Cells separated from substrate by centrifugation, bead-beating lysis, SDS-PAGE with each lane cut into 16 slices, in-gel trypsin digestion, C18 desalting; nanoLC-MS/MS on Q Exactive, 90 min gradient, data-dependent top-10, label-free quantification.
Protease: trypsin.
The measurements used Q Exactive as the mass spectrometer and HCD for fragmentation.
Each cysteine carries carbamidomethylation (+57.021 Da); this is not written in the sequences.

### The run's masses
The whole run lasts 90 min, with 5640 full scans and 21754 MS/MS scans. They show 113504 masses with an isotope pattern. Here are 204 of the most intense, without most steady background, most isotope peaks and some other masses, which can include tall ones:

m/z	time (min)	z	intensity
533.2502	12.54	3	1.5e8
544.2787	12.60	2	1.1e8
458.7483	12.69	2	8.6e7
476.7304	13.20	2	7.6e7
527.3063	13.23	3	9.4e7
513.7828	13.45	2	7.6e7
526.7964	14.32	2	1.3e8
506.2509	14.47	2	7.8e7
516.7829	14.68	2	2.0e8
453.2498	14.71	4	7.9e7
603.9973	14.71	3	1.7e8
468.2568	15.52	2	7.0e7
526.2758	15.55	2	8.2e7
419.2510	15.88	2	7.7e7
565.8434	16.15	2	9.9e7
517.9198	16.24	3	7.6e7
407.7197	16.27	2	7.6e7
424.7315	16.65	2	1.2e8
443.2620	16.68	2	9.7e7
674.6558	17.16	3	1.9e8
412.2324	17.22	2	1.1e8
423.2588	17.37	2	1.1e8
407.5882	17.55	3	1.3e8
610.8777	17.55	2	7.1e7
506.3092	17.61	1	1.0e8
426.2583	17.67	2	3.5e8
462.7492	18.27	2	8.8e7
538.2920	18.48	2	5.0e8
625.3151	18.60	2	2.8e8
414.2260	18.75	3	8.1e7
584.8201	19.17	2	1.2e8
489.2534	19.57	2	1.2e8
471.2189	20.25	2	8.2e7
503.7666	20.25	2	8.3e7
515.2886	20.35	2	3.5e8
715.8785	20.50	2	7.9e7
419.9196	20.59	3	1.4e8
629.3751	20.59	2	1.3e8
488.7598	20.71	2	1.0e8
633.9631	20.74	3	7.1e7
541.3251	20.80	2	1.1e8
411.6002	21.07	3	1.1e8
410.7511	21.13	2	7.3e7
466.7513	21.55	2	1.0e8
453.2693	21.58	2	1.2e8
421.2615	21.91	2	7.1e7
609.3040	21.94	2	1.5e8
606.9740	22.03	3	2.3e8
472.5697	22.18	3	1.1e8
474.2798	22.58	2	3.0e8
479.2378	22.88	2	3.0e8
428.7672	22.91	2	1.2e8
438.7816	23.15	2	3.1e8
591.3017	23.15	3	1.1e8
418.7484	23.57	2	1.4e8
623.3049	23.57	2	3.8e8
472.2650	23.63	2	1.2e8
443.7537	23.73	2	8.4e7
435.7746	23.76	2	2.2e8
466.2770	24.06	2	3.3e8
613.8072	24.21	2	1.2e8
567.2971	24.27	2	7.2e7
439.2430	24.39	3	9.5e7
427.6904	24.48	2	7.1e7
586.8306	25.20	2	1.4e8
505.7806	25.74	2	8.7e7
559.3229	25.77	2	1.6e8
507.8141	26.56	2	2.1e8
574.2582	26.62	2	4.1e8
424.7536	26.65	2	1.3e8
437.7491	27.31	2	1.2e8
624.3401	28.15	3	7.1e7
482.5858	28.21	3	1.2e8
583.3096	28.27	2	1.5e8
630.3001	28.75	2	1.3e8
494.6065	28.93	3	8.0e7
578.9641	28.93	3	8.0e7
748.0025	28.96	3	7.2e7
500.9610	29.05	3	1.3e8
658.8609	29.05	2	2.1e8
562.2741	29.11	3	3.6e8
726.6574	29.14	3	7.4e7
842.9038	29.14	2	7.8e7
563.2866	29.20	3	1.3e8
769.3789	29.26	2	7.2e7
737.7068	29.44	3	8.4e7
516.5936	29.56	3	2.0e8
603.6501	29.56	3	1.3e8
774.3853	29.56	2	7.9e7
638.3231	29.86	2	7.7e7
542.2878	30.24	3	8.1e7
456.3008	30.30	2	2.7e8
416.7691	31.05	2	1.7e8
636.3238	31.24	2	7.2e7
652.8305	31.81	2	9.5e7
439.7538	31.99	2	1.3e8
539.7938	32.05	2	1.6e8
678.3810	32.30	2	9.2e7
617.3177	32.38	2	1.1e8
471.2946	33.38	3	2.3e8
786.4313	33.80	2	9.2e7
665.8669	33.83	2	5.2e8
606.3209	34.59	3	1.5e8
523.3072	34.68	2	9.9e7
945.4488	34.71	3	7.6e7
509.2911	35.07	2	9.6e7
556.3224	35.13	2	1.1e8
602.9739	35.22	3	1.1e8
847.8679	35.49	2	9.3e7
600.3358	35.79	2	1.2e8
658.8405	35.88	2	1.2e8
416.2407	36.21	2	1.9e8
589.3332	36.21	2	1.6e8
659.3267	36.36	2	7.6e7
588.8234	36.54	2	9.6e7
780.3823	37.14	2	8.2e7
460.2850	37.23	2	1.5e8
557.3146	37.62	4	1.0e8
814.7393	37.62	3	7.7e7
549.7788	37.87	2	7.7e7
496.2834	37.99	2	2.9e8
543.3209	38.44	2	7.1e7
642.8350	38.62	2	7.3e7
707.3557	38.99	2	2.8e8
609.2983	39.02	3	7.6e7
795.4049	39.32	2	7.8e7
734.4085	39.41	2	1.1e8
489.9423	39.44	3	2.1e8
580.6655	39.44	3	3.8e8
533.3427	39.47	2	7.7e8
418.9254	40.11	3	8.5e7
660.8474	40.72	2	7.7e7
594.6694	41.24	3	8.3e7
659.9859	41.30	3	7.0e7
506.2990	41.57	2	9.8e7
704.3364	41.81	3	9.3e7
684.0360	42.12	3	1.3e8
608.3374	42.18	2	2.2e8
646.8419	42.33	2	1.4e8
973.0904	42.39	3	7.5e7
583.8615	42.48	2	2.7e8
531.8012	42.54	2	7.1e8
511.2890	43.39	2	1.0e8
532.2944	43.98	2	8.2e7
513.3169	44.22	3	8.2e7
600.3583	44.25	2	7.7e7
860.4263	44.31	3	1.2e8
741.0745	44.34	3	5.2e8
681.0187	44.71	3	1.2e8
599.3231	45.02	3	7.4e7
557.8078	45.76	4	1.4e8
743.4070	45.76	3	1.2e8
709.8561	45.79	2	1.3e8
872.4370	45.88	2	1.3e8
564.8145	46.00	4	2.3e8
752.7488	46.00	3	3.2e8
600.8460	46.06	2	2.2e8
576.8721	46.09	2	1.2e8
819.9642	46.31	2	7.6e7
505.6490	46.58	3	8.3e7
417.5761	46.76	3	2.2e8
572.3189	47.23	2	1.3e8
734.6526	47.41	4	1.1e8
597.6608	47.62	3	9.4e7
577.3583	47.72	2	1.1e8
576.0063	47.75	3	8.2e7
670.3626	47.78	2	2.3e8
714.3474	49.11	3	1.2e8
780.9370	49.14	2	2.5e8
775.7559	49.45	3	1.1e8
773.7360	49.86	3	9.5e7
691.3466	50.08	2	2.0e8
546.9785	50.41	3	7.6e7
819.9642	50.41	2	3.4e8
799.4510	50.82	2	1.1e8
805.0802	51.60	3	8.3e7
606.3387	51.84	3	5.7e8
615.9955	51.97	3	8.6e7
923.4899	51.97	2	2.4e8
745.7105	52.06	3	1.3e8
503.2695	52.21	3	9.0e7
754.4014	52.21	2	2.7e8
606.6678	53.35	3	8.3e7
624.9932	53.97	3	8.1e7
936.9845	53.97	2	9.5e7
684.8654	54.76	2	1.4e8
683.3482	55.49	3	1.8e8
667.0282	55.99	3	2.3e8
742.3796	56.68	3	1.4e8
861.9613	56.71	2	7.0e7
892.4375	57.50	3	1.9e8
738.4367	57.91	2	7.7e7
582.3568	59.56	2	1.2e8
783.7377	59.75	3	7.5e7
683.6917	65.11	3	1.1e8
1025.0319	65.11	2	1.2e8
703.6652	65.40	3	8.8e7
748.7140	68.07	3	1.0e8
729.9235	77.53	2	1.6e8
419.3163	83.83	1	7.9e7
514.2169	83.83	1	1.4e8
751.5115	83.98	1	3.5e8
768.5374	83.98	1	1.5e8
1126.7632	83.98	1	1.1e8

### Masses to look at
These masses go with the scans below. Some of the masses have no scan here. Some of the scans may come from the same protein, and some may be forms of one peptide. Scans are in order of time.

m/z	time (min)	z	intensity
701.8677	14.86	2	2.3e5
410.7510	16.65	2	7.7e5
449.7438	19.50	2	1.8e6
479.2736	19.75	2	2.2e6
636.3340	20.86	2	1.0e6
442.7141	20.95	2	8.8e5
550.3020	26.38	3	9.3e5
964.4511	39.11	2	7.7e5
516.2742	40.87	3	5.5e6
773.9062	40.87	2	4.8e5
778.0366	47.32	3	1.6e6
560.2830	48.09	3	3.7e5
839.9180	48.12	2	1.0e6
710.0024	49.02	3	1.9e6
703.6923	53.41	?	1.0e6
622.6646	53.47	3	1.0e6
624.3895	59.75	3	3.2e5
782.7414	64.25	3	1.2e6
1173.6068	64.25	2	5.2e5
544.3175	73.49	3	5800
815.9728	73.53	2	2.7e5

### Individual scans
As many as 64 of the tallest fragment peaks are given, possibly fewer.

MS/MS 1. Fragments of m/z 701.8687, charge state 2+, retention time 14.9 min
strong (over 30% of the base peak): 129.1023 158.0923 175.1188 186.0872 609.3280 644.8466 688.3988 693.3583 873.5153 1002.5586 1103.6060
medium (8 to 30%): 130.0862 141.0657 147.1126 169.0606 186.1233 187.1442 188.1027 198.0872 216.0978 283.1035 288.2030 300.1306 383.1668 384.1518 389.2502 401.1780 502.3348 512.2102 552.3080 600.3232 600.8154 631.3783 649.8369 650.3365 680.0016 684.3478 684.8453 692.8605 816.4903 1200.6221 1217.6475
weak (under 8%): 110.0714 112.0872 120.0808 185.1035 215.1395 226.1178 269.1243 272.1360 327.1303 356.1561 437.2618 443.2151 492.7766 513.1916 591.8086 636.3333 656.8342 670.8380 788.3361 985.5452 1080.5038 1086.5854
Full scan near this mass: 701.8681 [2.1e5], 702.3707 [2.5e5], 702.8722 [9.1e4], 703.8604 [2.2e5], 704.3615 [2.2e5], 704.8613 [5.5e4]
Fragment annotation: 175.1188 [y1 +R], 288.2030 [y2 +I], 389.2502 [y3 +T], 502.3348 [y4 +I], 631.3783 [y5 +E], 688.3988 [y6 +G], 816.4903 [y7 +K], 873.5153 [y8 +G], 437.2618 [y8++], 1002.5586 [y9 +E], 1103.6060 [y10 +T], 552.3080 [y10++], 1217.6475 [y11 +N], 609.3280 [y11++], 644.8466 [y12++ +A], 186.0872 [b2 +NA], 300.1306 [b3 +N], 401.1780 [b4 +T], 492.7766 [y9-H2O++], 1086.5854 [y10-NH3], 1200.6221 [y11-NH3], 600.3232 [y11-H2O++], 600.8154 [y11-NH3++], 636.3333 [y12-NH3++], 169.0606 [b2-NH3], 283.1035 [b3-NH3], 383.1668 [b4-H2O], 384.1518 [b4-NH3], 512.2102 [b5-H2O], 513.1916 [b5-NH3], 158.0923 [a2], 272.1360 [a3], 692.8605 [p-H2O++], 693.3583 [p-NH3++], 186.1233 [int. GK], 187.1442 [int. IT-CO], 188.1027 [int. NT-CO], 198.0872 [int. NT-H2O], 215.1395 [int. IT], 216.0978 [int. NT], 112.0872 [imm R-NH3]
Assignment: NANTEGKGEITIR (confidence 99%)
Protein: Type II secretion system protein E (Cthe_1339, A3DF42, Acetivibrio thermocellus)

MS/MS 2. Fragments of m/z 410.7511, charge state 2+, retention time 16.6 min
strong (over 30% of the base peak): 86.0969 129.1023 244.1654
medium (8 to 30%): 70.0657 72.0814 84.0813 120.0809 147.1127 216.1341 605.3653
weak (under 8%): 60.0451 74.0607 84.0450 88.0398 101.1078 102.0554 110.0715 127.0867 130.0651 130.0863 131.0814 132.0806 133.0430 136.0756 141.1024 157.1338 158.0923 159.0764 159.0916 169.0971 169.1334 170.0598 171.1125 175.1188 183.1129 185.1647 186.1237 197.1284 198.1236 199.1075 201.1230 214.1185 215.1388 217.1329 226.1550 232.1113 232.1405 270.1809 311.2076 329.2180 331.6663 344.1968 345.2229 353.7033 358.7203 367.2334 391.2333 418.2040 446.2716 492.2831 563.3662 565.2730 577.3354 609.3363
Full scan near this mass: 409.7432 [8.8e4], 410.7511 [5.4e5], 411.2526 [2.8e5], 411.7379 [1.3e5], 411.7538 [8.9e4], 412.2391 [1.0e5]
Fragment annotation: 147.1127 [y1 +K], 244.1654 [y2 +P], 391.2333 [y3 +F], 492.2831 [y4 +T], 605.3653 [y5 +I], 367.2334 [y6++ +K], 216.1341 [b2 +SK], 329.2180 [b3 +I], 577.3354 [b5 +TF], 129.1023 [y1-H2O], 130.0863 [y1-NH3], 226.1550 [y2-H2O], 358.7203 [y6-NH3++], 198.1236 [b2-H2O], 199.1075 [b2-NH3], 311.2076 [b3-H2O], 60.0451 [a1], 197.1284 [int. IT-H2O], 215.1388 [int. IT], 70.0657 [imm P], 74.0607 [imm T], 84.0813 [imm K-NH3], 86.0969 [imm L/I], 101.1078 [imm K], 120.0809 [imm F]
Assignment: SKITFPK (confidence 99%)
Protein: Beta-glucosidase A (bglA, P26208, Acetivibrio thermocellus)

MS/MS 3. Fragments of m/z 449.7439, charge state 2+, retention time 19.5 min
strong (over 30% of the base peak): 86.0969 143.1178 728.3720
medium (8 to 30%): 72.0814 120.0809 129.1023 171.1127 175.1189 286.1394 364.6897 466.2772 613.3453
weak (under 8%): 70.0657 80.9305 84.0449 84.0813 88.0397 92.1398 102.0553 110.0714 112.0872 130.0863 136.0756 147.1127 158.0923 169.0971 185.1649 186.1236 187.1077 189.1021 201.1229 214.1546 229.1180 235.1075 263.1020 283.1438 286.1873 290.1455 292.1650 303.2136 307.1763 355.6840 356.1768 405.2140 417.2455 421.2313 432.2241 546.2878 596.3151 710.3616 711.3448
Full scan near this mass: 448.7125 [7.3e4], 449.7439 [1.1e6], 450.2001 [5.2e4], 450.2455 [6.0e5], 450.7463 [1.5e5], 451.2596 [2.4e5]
Fragment annotation: 175.1189 [y1 +R], 303.2136 [y2 +K], 466.2772 [y3 +Y], 613.3453 [y4 +F], 307.1763 [y4++], 728.3720 [y5 +D], 364.6897 [y5++], 421.2313 [y6++ +L], 171.1127 [b2 +GL], 286.1394 [b3 +D], 158.0923 [y1-NH3], 286.1873 [y2-NH3], 596.3151 [y4-NH3], 710.3616 [y5-H2O], 711.3448 [y5-NH3], 355.6840 [y5-H2O++], 356.1768 [y5-NH3++], 143.1178 [a2], 201.1229 [int. LD-CO], 229.1180 [int. LD], 235.1075 [int. DF-CO], 263.1020 [int. DF], 292.1650 [int. YK], 84.0813 [imm K-NH3], 86.0969 [imm L/I], 88.0397 [imm D], 112.0872 [imm R-NH3], 120.0809 [imm F], 136.0756 [imm Y]
Assignment: GLDFYKR (confidence 99%)
Protein: Beta-glucosidase A (bglA, P26208, Acetivibrio thermocellus)

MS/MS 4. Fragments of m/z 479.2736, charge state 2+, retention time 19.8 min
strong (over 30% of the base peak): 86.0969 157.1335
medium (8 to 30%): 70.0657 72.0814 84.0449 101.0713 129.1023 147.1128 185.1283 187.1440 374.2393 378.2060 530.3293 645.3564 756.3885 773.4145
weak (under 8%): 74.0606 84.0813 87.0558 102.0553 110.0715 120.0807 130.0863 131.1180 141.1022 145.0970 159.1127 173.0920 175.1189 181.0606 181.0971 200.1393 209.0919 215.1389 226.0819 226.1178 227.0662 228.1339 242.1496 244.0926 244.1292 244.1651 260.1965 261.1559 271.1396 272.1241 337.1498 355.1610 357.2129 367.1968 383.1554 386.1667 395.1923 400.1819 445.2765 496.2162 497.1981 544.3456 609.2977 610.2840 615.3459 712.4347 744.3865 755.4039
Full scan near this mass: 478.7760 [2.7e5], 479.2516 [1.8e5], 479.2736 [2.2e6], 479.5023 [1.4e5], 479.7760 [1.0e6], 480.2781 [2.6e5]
Fragment annotation: 147.1128 [y1 +K], 260.1965 [y2 +L], 374.2393 [y3 +N], 530.3293 [y5 +GV], 645.3564 [y6 +D], 773.4145 [y7 +Q], 185.1283 [b2 +AI], 129.1023 [y1-H2O], 130.0863 [y1-NH3], 357.2129 [y3-NH3], 755.4039 [y7-H2O], 756.3885 [y7-NH3], 378.2060 [y7-H2O++], 157.1335 [a2], 200.1393 [int. NL-CO], 228.1339 [int. NL], 242.1496 [int. IQ], 244.0926 [int. QD], 271.1396 [int. GVN], 272.1241 [int. DGV], 386.1667 [int. DGVN], 400.1819 [int. QDGV], 72.0814 [imm V], 84.0449 [imm Q-NH3], 84.0813 [imm K-NH3], 86.0969 [imm L/I], 87.0558 [imm N], 101.0713 [imm Q]
Assignment: AIQDGVNLK (confidence 99%)
Protein: Beta-glucosidase A (bglA, P26208, Acetivibrio thermocellus)

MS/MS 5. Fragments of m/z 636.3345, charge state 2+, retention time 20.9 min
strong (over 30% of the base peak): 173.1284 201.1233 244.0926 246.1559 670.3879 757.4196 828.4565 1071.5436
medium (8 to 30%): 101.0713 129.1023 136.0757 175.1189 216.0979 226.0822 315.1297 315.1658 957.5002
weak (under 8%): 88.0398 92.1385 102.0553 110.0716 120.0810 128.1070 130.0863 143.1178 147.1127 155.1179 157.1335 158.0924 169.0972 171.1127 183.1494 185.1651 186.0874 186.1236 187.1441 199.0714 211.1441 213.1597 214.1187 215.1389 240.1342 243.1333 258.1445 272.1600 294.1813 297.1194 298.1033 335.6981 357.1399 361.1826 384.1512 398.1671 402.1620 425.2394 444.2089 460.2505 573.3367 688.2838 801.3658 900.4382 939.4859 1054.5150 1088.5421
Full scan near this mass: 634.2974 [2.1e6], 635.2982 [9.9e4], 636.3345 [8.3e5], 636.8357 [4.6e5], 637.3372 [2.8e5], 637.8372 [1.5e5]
Fragment annotation: 175.1189 [y1 +R], 246.1559 [y2 +A], 361.1826 [y3 +D], 460.2505 [y4 +V], 573.3367 [y5 +I], 670.3879 [y6 +P], 335.6981 [y6++], 757.4196 [y7 +S], 828.4565 [y8 +A], 957.5002 [y9 +E], 1071.5436 [y10 +N], 201.1233 [b2 +TV], 315.1658 [b3 +N], 444.2089 [b4 +E], 158.0924 [y1-NH3], 939.4859 [y9-H2O], 1054.5150 [y10-NH3], 173.1284 [a2], 183.1494 [int. PI-CO], 185.1651 [int. IV-CO], 186.1236 [int. VN-CO], 211.1441 [int. PI], 213.1597 [int. IV], 214.1187 [int. VN], 216.0979 [int. NE-CO], 226.0822 [int. NE-H2O], 244.0926 [int. NE], 297.1194 [int. NEA-H2O], 315.1297 [int. NEA], 402.1620 [int. NEAS], 425.2394 [int. PIVD], 88.0398 [imm D], 102.0553 [imm E]
Assignment: TVNEASPIVDAR (confidence 99%)
Protein: Type II secretion system protein E (Cthe_1339, A3DF42, Acetivibrio thermocellus)

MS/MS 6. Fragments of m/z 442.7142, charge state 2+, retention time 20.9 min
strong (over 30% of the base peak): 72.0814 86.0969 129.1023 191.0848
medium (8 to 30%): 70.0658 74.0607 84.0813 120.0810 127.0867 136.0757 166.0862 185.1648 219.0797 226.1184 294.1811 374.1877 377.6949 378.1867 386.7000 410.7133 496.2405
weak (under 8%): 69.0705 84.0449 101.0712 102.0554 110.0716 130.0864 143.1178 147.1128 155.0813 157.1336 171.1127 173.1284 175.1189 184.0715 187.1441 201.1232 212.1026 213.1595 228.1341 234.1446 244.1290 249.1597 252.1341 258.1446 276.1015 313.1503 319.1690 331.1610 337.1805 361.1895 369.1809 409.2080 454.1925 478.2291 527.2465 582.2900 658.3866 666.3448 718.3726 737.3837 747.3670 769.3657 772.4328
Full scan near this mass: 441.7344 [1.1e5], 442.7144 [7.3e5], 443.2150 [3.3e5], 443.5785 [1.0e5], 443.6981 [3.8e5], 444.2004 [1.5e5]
Fragment annotation: 166.0862 [y1 +F], 294.1811 [y2 +K], 409.2080 [y3 +D], 496.2405 [y4 +S], 666.3448 [y6 +GI], 737.3837 [y7 +A], 219.0797 [b2 +M(ox)A], 276.1015 [b3 +G], 478.2291 [y4-H2O], 155.0813 [b2-CH4SO], 212.1026 [b3-CH4SO], 527.2465 [b6-CH4SO], 191.0848 [a2], 410.7133 [p-CH4SO++], 258.1446 [int. GIS], 313.1503 [int. SDK-H2O], 331.1610 [int. SDK], 84.0813 [imm K-NH3], 86.0969 [imm L/I], 120.0810 [imm F]
Assignment: M(ox)AGISDKF (confidence 99%)
Protein: Type II secretion system protein E (Cthe_1339, A3DF42, Acetivibrio thermocellus)

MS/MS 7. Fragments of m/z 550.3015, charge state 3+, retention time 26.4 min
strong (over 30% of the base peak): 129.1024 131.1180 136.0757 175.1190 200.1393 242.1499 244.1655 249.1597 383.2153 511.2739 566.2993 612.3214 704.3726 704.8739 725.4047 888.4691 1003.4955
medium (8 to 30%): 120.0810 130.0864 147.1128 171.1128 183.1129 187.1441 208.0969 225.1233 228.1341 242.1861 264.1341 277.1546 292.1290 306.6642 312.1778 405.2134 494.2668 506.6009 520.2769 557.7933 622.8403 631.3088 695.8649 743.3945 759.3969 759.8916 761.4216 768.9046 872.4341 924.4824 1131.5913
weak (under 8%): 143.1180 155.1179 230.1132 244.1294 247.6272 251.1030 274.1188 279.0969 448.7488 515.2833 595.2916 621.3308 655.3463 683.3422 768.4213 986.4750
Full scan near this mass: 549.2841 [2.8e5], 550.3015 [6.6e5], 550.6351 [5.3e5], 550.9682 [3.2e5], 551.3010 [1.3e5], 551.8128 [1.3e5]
Fragment annotation: 175.1190 [y1 +R], 312.1778 [y2 +H], 383.2153 [y3 +A], 511.2739 [y4 +Q], 612.3214 [y5 +T], 306.6642 [y5++], 725.4047 [y6 +L], 888.4691 [y7 +Y], 1003.4955 [y8 +D], 1131.5913 [y9 +K], 566.2993 [y9++], 622.8403 [y10++ +L], 704.3726 [y11++ +Y], 242.1499 [b2 +IQ], 405.2134 [b3 +Y], 761.4216 [b6 +LKD], 924.4824 [b7 +Y], 247.6272 [y4-NH3++], 595.2916 [y5-NH3], 986.4750 [y8-NH3], 695.8649 [y11-NH3++], 759.3969 [y12-H2O++], 759.8916 [y12-NH3++], 225.1233 [b2-NH3], 230.1132 [int. TQ], 242.1861 [int. LK], 244.1294 [int. KD], 249.1597 [int. YL-CO], 251.1030 [int. DY-CO], 264.1341 [int. QY-CO], 277.1546 [int. YL], 279.0969 [int. DY], 292.1290 [int. QY], 520.2769 [int. YLKD], 136.0757 [imm Y], 704.8739 [y11++ isotope]
Assignment: IQYLKDYLTQAHR (confidence 99%)
Protein: Beta-glucosidase A (bglA, P26208, Acetivibrio thermocellus)

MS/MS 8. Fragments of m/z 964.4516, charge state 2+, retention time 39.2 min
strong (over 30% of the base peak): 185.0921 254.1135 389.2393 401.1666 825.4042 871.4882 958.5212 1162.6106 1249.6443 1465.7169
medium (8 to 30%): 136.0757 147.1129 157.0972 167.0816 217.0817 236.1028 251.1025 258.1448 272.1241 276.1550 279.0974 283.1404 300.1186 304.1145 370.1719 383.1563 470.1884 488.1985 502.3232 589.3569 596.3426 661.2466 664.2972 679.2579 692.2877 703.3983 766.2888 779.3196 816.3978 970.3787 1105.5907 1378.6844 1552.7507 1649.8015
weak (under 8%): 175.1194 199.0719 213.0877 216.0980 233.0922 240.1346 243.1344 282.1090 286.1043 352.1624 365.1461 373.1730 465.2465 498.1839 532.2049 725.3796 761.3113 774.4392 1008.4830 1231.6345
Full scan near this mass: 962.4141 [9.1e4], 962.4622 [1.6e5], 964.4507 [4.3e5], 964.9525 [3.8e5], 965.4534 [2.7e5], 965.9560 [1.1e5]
Fragment annotation: 147.1129 [y1 +K], 276.1550 [y2 +E], 389.2393 [y3 +L], 502.3232 [y4 +I], 589.3569 [y5 +S], 703.3983 [y6 +N], 774.4392 [y7 +A], 871.4882 [y8 +P], 958.5212 [y9 +S], 1105.5907 [y10 +F], 1162.6106 [y11 +G], 1249.6443 [y12 +S], 1378.6844 [y13 +E], 1465.7169 [y14 +S], 1552.7507 [y15 +S], 1649.8015 [y16 +P], 825.4042 [y16++], 279.0974 [b2 +YD], 679.2579 [b6], 766.2888 [b7 +S], 970.3787 [b9 +GF], 258.1448 [y2-H2O], 1231.6345 [y12-H2O], 816.3978 [y16-H2O++], 532.2049 [b5-H2O], 661.2466 [b6-H2O], 251.1025 [a2], 157.0972 [int. PS-CO], 167.0816 [int. PS-H2O], 185.0921 [int. PS], 199.0719 [int. SE-H2O], 213.0877 [int. DP], 217.0817 [int. SE], 243.1344 [int. LE], 254.1135 [int. PSS-H2O], 272.1241 [int. PSS], 282.1090 [int. DPS-H2O], 283.1404 [int. PAN], 286.1043 [int. SSE-H2O], 300.1186 [int. DPS], 304.1145 [int. SSE], 370.1719 [int. SPAN], 401.1666 [int. PSSE], 488.1985 [int. PSSES], 596.3426 [int. PANSIL], 136.0757 [imm Y]
Assignment: YDPSSESGFSPANSILEK (confidence 99%)
Protein: Beta-glucosidase A (bglA, P26208, Acetivibrio thermocellus)

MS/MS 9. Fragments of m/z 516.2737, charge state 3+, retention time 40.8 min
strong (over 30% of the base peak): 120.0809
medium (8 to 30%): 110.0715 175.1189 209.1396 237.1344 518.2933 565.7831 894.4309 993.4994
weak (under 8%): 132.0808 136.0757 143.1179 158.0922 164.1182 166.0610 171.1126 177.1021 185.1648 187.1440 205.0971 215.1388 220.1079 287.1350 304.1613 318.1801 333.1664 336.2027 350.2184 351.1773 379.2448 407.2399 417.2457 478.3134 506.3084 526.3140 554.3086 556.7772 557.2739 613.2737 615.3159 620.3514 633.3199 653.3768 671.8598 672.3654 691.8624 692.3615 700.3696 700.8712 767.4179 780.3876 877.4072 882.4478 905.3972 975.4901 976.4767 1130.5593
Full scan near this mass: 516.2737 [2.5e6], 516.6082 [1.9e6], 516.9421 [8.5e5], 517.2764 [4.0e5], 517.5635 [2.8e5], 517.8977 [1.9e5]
Fragment annotation: 175.1189 [y1 +R], 304.1613 [y2 +E], 518.2933 [y4 +TL], 633.3199 [y5 +D], 780.3876 [y6 +F], 894.4309 [y7 +N], 993.4994 [y8 +V], 615.3159 [y10++ +VH], 671.8598 [y11++ +I], 700.3696 [y12++ +G], 205.0971 [b2 +FG], 318.1801 [b3 +I], 417.2457 [b4 +V], 554.3086 [b5 +H], 653.3768 [b6 +V], 767.4179 [b7 +N], 1130.5593 [b10 +FDT], 565.7831 [b10++], 158.0922 [y1-NH3], 287.1350 [y2-NH3], 877.4072 [y7-NH3], 975.4901 [y8-H2O], 976.4767 [y8-NH3], 691.8624 [y12-NH3++], 556.7772 [b10-H2O++], 557.2739 [b10-NH3++], 177.1021 [a2], 526.3140 [a5], 143.1179 [int. GI-CO], 171.1126 [int. GI], 187.1440 [int. TL-CO], 209.1396 [int. VH-CO], 215.1388 [int. TL], 237.1344 [int. VH], 336.2027 [int. VHV], 350.2184 [int. IVH], 351.1773 [int. HVN], 407.2399 [int. GIVH], 110.0715 [imm H], 120.0809 [imm F], 672.3654 [y11++ isotope], 692.3615 [y12-NH3++ isotope], 700.8712 [y12++ isotope]
Assignment: FGIVHVNFDTLER (confidence 99%)
Protein: Beta-glucosidase A (bglA, P26208, Acetivibrio thermocellus)

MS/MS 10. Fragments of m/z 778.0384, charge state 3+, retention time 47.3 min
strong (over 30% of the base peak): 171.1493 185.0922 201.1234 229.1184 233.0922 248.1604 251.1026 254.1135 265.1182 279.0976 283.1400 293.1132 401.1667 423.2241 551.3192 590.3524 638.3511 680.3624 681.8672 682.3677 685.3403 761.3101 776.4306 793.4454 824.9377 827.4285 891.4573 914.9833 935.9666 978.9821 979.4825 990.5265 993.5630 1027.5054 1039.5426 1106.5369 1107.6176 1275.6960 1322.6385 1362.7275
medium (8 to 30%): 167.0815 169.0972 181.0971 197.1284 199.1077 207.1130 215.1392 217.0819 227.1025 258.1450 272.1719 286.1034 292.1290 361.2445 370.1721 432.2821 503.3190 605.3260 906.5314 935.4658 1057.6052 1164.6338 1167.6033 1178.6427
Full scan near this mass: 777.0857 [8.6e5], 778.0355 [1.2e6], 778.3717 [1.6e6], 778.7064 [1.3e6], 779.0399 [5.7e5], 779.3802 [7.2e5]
Relative to scan 8, the neutral mass is about 404.20 Da heavier. The peaks in common include scan 8's b2. Moved by the same mass: scan 8's y1 to 551.3192 (y4 here), y2 to 680.3624 (y5 here), y3 to 793.4454 (y6 here), y4 to 906.5314 (y7 here), y5 to 993.5630 (y8 here).
Fragment annotation: 423.2241 [y3 +FEK], 551.3192 [y4 +K], 680.3624 [y5 +E], 793.4454 [y6 +L], 906.5314 [y7 +I], 993.5630 [y8 +S], 1178.6427 [y10 +AN], 1275.6960 [y11 +P], 638.3511 [y11++], 1362.7275 [y12 +S], 681.8672 [y12++], 827.4285 [y15++ +SGF], 935.4658 [y17++ +SE], 978.9821 [y18++ +S], 1027.5054 [y19++ +P], 685.3403 [y19+++], 279.0976 [b2 +YD], 258.1450 [y2-H2O], 251.1026 [a2], 283.1400 [int. PAN], 292.1290 [int. SGF], 370.1721 [int. SPAN], 401.1667 [int. PSSE], 682.3677 [y12++ isotope], 935.9666 [y17++ isotope], 979.4825 [y18++ isotope]
Assignment: YDPSSESGFSPANSILEKFEK (confidence 99%)
Protein: Beta-glucosidase A (bglA, P26208, Acetivibrio thermocellus)

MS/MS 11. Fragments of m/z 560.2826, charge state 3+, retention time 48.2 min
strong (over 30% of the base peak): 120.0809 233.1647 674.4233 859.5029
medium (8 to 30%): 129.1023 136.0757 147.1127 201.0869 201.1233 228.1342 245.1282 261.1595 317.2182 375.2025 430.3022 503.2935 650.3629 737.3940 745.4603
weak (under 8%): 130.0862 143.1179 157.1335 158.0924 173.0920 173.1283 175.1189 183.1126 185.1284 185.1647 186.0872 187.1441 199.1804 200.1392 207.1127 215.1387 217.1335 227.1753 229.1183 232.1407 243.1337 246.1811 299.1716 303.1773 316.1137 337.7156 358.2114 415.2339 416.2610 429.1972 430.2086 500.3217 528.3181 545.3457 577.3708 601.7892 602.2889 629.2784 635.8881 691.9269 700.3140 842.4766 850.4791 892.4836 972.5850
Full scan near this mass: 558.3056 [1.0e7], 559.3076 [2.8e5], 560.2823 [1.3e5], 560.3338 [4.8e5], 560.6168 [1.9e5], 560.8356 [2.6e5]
Fragment annotation: 175.1189 [y1 +R], 232.1407 [y2 +G], 303.1773 [y3 +A], 416.2610 [y4 +L], 503.2935 [y5 +S], 650.3629 [y6 +F], 737.3940 [y7 +S], 850.4791 [y8 +L], 201.0869 [b2 +AE], 316.1137 [b3 +D], 429.1972 [b4 +I], 629.2784 [b6 +EA], 700.3140 [b7 +A], 158.0924 [y1-NH3], 173.0920 [a2], 120.0809 [imm F]
Assignment: AEDIEAAELSFSLAGR (confidence 99%)
Protein: Beta-glucosidase A (bglA, P26208, Acetivibrio thermocellus)
Looks chimeric with: FLNAPFIGLK [z=2] - 147.1127 [y1], 261.1595 [b2], 317.2182 [y3], 375.2025 [b3], 430.3022 [y4], 577.3708 [y5], 674.4233 [y6], 745.4603 [y7], 859.5029 [y8], 972.5850 [y9]

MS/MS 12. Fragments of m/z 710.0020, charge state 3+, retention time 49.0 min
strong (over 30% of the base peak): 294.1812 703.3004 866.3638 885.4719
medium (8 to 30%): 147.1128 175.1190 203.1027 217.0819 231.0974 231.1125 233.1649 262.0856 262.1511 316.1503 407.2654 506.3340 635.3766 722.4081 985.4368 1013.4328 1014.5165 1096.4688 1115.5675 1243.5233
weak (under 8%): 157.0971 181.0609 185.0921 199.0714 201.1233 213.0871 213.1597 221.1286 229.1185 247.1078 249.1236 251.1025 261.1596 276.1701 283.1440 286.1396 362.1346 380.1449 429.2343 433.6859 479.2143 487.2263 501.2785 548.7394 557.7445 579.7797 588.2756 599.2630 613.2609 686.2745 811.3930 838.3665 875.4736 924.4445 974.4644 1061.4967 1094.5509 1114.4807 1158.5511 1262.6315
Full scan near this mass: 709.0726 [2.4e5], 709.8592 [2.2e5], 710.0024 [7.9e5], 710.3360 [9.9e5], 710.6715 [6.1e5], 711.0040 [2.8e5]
Fragment annotation: 147.1128 [y1 +K], 294.1812 [y2 +F], 407.2654 [y3 +I], 506.3340 [y4 +V], 635.3766 [y5 +E], 722.4081 [y6 +S], 885.4719 [y7 +Y], 1014.5165 [y8 +E], 1115.5675 [y9 +T], 1262.6315 [y10 +F], 487.2263 [b4], 588.2756 [b5 +T], 703.3004 [b6 +D], 866.3638 [b7 +Y], 433.6859 [b7++], 1013.4328 [b8 +F], 1114.4807 [b9 +T], 557.7445 [b9++], 1243.5233 [b10 +E], 276.1701 [y2-H2O], 686.2745 [b6-NH3], 1096.4688 [b9-H2O], 548.7394 [b9-H2O++], 613.2609 [b10-H2O++], 838.3665 [a7], 985.4368 [a8], 185.0921 [int. TT-H2O], 199.0714 [int. DT-H2O], 201.1233 [int. EV-CO], 203.1027 [int. TT], 213.0871 [int. TE-H2O], 213.1597 [int. VI], 217.0819 [int. DT], 221.1286 [int. FT-CO], 229.1185 [int. EV], 231.0974 [int. TE], 231.1125 [int. FT-H2O], 233.1649 [int. IF-CO], 249.1236 [int. FT], 251.1025 [int. YS], 261.1596 [int. IF], 316.1503 [int. SEV], 362.1346 [int. TDY-H2O], 380.1449 [int. TDY], 429.2343 [int. SEVI], 479.2143 [int. YSEV]
Assignment: NRDTTDYFTEYSEVIFK (confidence 99%)
Protein: Beta-glucosidase A (bglA, P26208, Acetivibrio thermocellus)

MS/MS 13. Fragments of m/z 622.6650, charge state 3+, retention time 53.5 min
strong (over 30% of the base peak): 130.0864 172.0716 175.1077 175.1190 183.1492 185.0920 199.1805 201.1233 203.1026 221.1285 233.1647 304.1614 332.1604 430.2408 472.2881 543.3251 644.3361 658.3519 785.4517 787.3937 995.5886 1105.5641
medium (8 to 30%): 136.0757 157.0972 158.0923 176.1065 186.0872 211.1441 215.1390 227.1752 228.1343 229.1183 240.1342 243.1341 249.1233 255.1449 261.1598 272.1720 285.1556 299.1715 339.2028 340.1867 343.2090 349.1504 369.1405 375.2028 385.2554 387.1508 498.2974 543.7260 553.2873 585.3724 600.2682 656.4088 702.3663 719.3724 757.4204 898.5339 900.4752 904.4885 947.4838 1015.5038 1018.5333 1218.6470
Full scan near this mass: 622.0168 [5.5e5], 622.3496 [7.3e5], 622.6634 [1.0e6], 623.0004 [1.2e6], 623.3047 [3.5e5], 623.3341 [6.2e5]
Fragment annotation: 175.1190 [y1 +R], 304.1614 [y2 +E], 644.3361 [y5 +PKD], 757.4204 [y6 +I], 904.4885 [y7 +F], 1018.5333 [y8 +N], 1105.5641 [y9 +S], 553.2873 [y9++], 1218.6470 [y10 +L], 702.3663 [y12++ +NA], 203.1026 [b2 +TT], 158.0923 [y1-NH3], 185.0920 [b2-H2O], 332.1604 [b3-H2O], 175.1077 [a2], 299.1715 [int. LNA], 349.1504 [int. SNF], 375.2028 [int. FLN]
Assignment: TTFLNALSNFIPKDER (confidence 99%)
Protein: Type II secretion system protein E (Cthe_1339, A3DF42, Acetivibrio thermocellus)
Looks chimeric with: GNLVEEQVPLEALSPLR [z=3] - 172.0716 [b2], 285.1556 [b3], 385.2554 [y3], 472.2881 [y4], 585.3724 [y5], 656.4088 [y6], 785.4517 [y7], 898.5339 [y8], 995.5886 [y9]

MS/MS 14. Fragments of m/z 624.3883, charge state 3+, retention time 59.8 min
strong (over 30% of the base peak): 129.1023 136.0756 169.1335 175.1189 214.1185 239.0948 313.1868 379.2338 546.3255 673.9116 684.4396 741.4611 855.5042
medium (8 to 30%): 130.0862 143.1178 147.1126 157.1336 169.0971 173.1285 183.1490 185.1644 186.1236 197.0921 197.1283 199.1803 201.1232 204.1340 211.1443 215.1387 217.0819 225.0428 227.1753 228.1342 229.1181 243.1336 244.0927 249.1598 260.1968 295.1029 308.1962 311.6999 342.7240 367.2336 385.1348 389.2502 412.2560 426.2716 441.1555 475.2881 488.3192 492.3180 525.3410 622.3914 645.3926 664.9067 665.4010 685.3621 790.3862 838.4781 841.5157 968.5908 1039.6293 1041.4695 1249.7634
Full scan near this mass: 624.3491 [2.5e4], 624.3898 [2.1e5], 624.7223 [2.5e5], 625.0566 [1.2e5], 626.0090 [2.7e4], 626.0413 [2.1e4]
Fragment annotation: 175.1189 [y1 +R], 389.2502 [y3 +TI], 488.3192 [y4 +V], 684.4396 [y6 +PV], 342.7240 [y6++], 741.4611 [y7 +G], 855.5042 [y8 +N], 968.5908 [y9 +L], 1039.6293 [y10 +A], 1249.7634 [y12 +PI], 673.9116 [y13++ +P], 214.1185 [b2 +VN], 313.1868 [b3 +V], 412.2560 [b4 +V], 525.3410 [b5 +L], 622.3914 [b6 +P], 838.4781 [y8-NH3], 664.9067 [y13-H2O++], 665.4010 [y13-NH3++], 197.0921 [b2-NH3], 186.1236 [a2], 169.1335 [int. PV-CO], 173.1285 [int. VT-CO], 183.1490 [int. LP-CO], 197.1283 [int. PV], 201.1232 [int. VT], 211.1443 [int. LP], 215.1387 [int. TI], 228.1342 [int. LN], 308.1962 [int. LPP], 379.2338 [int. PPIA], 426.2716 [int. NVVL], 492.3180 [int. PPIAL]
Assignment: VNVVLPPIALNGPVVTIR (confidence 99%)
Protein: Type II secretion system protein E (Cthe_1339, A3DF42, Acetivibrio thermocellus)

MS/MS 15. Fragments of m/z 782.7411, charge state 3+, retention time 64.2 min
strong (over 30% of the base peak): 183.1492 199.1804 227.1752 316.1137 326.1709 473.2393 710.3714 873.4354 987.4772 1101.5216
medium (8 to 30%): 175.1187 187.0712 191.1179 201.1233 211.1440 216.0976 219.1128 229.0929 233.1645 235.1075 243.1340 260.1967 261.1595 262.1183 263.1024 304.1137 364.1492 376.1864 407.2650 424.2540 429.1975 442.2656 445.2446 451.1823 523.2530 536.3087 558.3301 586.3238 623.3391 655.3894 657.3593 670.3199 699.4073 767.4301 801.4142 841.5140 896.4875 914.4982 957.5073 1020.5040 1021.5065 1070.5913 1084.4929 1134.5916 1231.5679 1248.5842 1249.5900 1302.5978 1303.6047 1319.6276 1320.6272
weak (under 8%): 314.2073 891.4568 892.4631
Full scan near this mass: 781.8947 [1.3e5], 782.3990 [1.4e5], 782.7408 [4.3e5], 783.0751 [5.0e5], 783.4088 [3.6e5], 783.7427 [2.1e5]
Fragment annotation: 260.1967 [y2 +IK], 407.2650 [y3 +F], 536.3087 [y4 +E], 623.3391 [y5 +S], 710.3714 [y6 +S], 873.4354 [y7 +Y], 987.4772 [y8 +N], 1101.5216 [y9 +N], 1248.5842 [y10 +F], 1319.6276 [y11 +A], 227.1752 [b2 +LI], 314.2073 [b3 +S], 442.2656 [b4 +Q], 767.4301 [b7 +PID], 914.4982 [b8 +F], 1084.4929 [y9-NH3], 1231.5679 [y10-NH3], 1302.5978 [y11-NH3], 424.2540 [b4-H2O], 896.4875 [b8-H2O], 199.1804 [a2], 183.1492 [int. PI-CO], 191.1179 [int. AF-CO], 201.1233 [int. IS], 211.1440 [int. PI], 216.0976 [int. SQ], 219.1128 [int. AF], 229.0929 [int. NN], 233.1645 [int. FI-CO], 235.1075 [int. DF-CO], 261.1595 [int. FI], 262.1183 [int. FN], 263.1024 [int. DF], 304.1137 [int. SSE], 326.1709 [int. PID], 364.1492 [int. SEF], 376.1864 [int. IDF], 451.1823 [int. SSEF], 473.2393 [int. PIDF], 586.3238 [int. PIDFI], 657.3593 [int. PIDFIA], 1249.5900 [y10 isotope], 1303.6047 [y11-NH3 isotope], 1320.6272 [y11 isotope]
Assignment: LISQPIDFIAFNNYSSEFIK (confidence 99%)
Protein: Beta-glucosidase A (bglA, P26208, Acetivibrio thermocellus)

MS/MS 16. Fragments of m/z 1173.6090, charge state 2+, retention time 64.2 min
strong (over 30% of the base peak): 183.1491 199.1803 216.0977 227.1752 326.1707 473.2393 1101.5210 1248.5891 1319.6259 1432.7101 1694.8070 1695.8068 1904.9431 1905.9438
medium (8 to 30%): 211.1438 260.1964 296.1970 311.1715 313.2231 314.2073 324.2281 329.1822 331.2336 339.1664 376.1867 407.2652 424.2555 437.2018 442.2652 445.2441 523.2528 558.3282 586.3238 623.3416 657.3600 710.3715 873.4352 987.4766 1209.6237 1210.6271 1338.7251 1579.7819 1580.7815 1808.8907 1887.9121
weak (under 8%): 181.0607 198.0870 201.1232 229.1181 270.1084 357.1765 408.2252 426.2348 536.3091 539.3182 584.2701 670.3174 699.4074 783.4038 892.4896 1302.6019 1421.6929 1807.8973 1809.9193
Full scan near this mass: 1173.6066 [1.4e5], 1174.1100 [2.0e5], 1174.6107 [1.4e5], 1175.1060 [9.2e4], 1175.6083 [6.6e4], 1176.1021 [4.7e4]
Same neutral mass as scan 15, at another charge and at about the same time. The peaks in common include that scan's y4, y5, y6, y7, y8, y9, y10 and y11.
Fragment annotation: 260.1964 [y2 +IK], 407.2652 [y3 +F], 536.3091 [y4 +E], 623.3416 [y5 +S], 710.3715 [y6 +S], 873.4352 [y7 +Y], 987.4766 [y8 +N], 1101.5210 [y9 +N], 1248.5891 [y10 +F], 1319.6259 [y11 +A], 1432.7101 [y12 +I], 1579.7819 [y13 +F], 1694.8070 [y14 +D], 1807.8973 [y15 +I], 1904.9431 [y16 +P], 227.1752 [b2 +LI], 314.2073 [b3 +S], 442.2652 [b4 +Q], 539.3182 [b5 +P], 1302.6019 [y11-NH3], 1887.9121 [y16-NH3], 296.1970 [b3-H2O], 424.2555 [b4-H2O], 199.1803 [a2], 183.1491 [int. PI-CO], 198.0870 [int. SQ-H2O], 201.1232 [int. IS], 211.1438 [int. PI], 216.0977 [int. SQ], 229.1181 [int. ID], 311.1715 [int. ISQ-H2O], 326.1707 [int. PID], 329.1822 [int. ISQ], 376.1867 [int. IDF], 426.2348 [int. ISQP], 473.2393 [int. PIDF], 586.3238 [int. PIDFI], 657.3600 [int. PIDFIA], 1580.7815 [y13 isotope], 1695.8068 [y14 isotope], 1808.8907 [y15 isotope], 1905.9438 [y16 isotope]
Assignment: LISQPIDFIAFNNYSSEFIK (confidence 99%)
Protein: Beta-glucosidase A (bglA, P26208, Acetivibrio thermocellus)

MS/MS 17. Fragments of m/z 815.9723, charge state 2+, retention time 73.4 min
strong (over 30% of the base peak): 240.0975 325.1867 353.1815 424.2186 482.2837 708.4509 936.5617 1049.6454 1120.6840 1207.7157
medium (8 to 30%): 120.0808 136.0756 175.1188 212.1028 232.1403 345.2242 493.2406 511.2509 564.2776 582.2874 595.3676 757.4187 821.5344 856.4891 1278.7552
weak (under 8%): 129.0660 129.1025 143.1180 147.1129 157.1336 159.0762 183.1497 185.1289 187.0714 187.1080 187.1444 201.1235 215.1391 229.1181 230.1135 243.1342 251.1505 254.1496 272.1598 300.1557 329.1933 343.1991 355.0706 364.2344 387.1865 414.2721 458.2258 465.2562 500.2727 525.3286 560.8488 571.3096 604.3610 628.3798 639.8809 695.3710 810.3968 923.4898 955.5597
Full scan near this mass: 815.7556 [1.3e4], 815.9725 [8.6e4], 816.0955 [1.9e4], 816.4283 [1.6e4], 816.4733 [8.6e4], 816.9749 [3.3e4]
Fragment annotation: 175.1188 [y1 +R], 232.1403 [y2 +G], 345.2242 [y3 +L], 482.2837 [y4 +H], 595.3676 [y5 +I], 708.4509 [y6 +I], 821.5344 [y7 +I], 936.5617 [y8 +D], 1049.6454 [y9 +I], 525.3286 [y9++], 1120.6840 [y10 +A], 560.8488 [y10++], 1207.7157 [y11 +S], 604.3610 [y11++], 1278.7552 [y12 +A], 639.8809 [y12++], 240.0975 [b2 +(pyro)-QQ], 353.1815 [b3 +I], 424.2186 [b4 +A], 511.2509 [b5 +S], 582.2874 [b6 +A], 695.3710 [b7 +I], 810.3968 [b8 +D], 923.4898 [b9 +I], 465.2562 [y4-NH3], 493.2406 [b5-H2O], 564.2776 [b6-H2O], 212.1028 [a2], 325.1867 [a3], 157.1336 [int. IA-CO], 159.0762 [int. AS], 185.1289 [int. IA], 201.1235 [int. ID-CO], 229.1181 [int. ID], 230.1135 [int. ASA], 251.1505 [int. IH], 254.1496 [int. IAS-H2O], 272.1598 [int. IAS], 300.1557 [int. AID], 364.2344 [int. IIH], 387.1865 [int. SAID]
Assignment: (pyro)-QQIASAIDIIIHLGR (confidence 99%)
Protein: Type II secretion system protein E (Cthe_1339, A3DF42, Acetivibrio thermocellus)
Looks chimeric with: SVVGLQTFIDDDAEVVESVIGPR [z=3] - 187.1080 [b2], 329.1933 [y3], 343.1991 [b4], 628.3798 [y6], 757.4187 [y7], 856.4891 [y8], 955.5597 [y9]

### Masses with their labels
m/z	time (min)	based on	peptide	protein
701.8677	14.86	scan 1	NANTEGKGEITIR	Type II secretion system protein E (A3DF42)
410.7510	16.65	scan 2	SKITFPK	bglA
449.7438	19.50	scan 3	GLDFYKR	bglA
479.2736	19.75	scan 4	AIQDGVNLK	bglA
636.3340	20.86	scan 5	TVNEASPIVDAR	Type II secretion system protein E (A3DF42)
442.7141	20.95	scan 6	M(ox)AGISDKF	Type II secretion system protein E (A3DF42)
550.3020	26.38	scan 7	IQYLKDYLTQAHR	bglA
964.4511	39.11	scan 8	YDPSSESGFSPANSILEK	bglA
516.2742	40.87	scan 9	FGIVHVNFDTLER	bglA
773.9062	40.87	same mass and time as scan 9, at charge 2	FGIVHVNFDTLER	bglA
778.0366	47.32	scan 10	YDPSSESGFSPANSILEKFEK	bglA
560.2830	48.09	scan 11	AEDIEAAELSFSLAGR	bglA
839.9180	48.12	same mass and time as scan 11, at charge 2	AEDIEAAELSFSLAGR	bglA
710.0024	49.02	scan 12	NRDTTDYFTEYSEVIFK	bglA
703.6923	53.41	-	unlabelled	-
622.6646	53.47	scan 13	TTFLNALSNFIPKDER	Type II secretion system protein E (A3DF42)
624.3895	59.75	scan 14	VNVVLPPIALNGPVVTIR	Type II secretion system protein E (A3DF42)
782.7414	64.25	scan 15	LISQPIDFIAFNNYSSEFIK	bglA
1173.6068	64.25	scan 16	LISQPIDFIAFNNYSSEFIK	bglA
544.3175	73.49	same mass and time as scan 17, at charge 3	(pyro)-QQIASAIDIIIHLGR	Type II secretion system protein E (A3DF42)
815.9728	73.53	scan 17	(pyro)-QQIASAIDIIIHLGR	Type II secretion system protein E (A3DF42)

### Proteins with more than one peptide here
- Scans 1, 5, 6, 13, 14 and 17: 6 peptides of Type II secretion system protein E (Cthe_1339, A3DF42, Acetivibrio thermocellus). These scans cover residues 126-137, 144-161, 208-223, 248-260, 331-345 and 405-412 of its 412 residues.
- Scans 2, 3, 4, 7, 8, 9, 10, 11, 12, 15 and 16: 10 peptides of Beta-glucosidase A (bglA, P26208, Acetivibrio thermocellus). These scans cover residues 2-8, 97-103, 136-152, 233-248, 283-323, 376-397 and 418-430 of its 448 residues.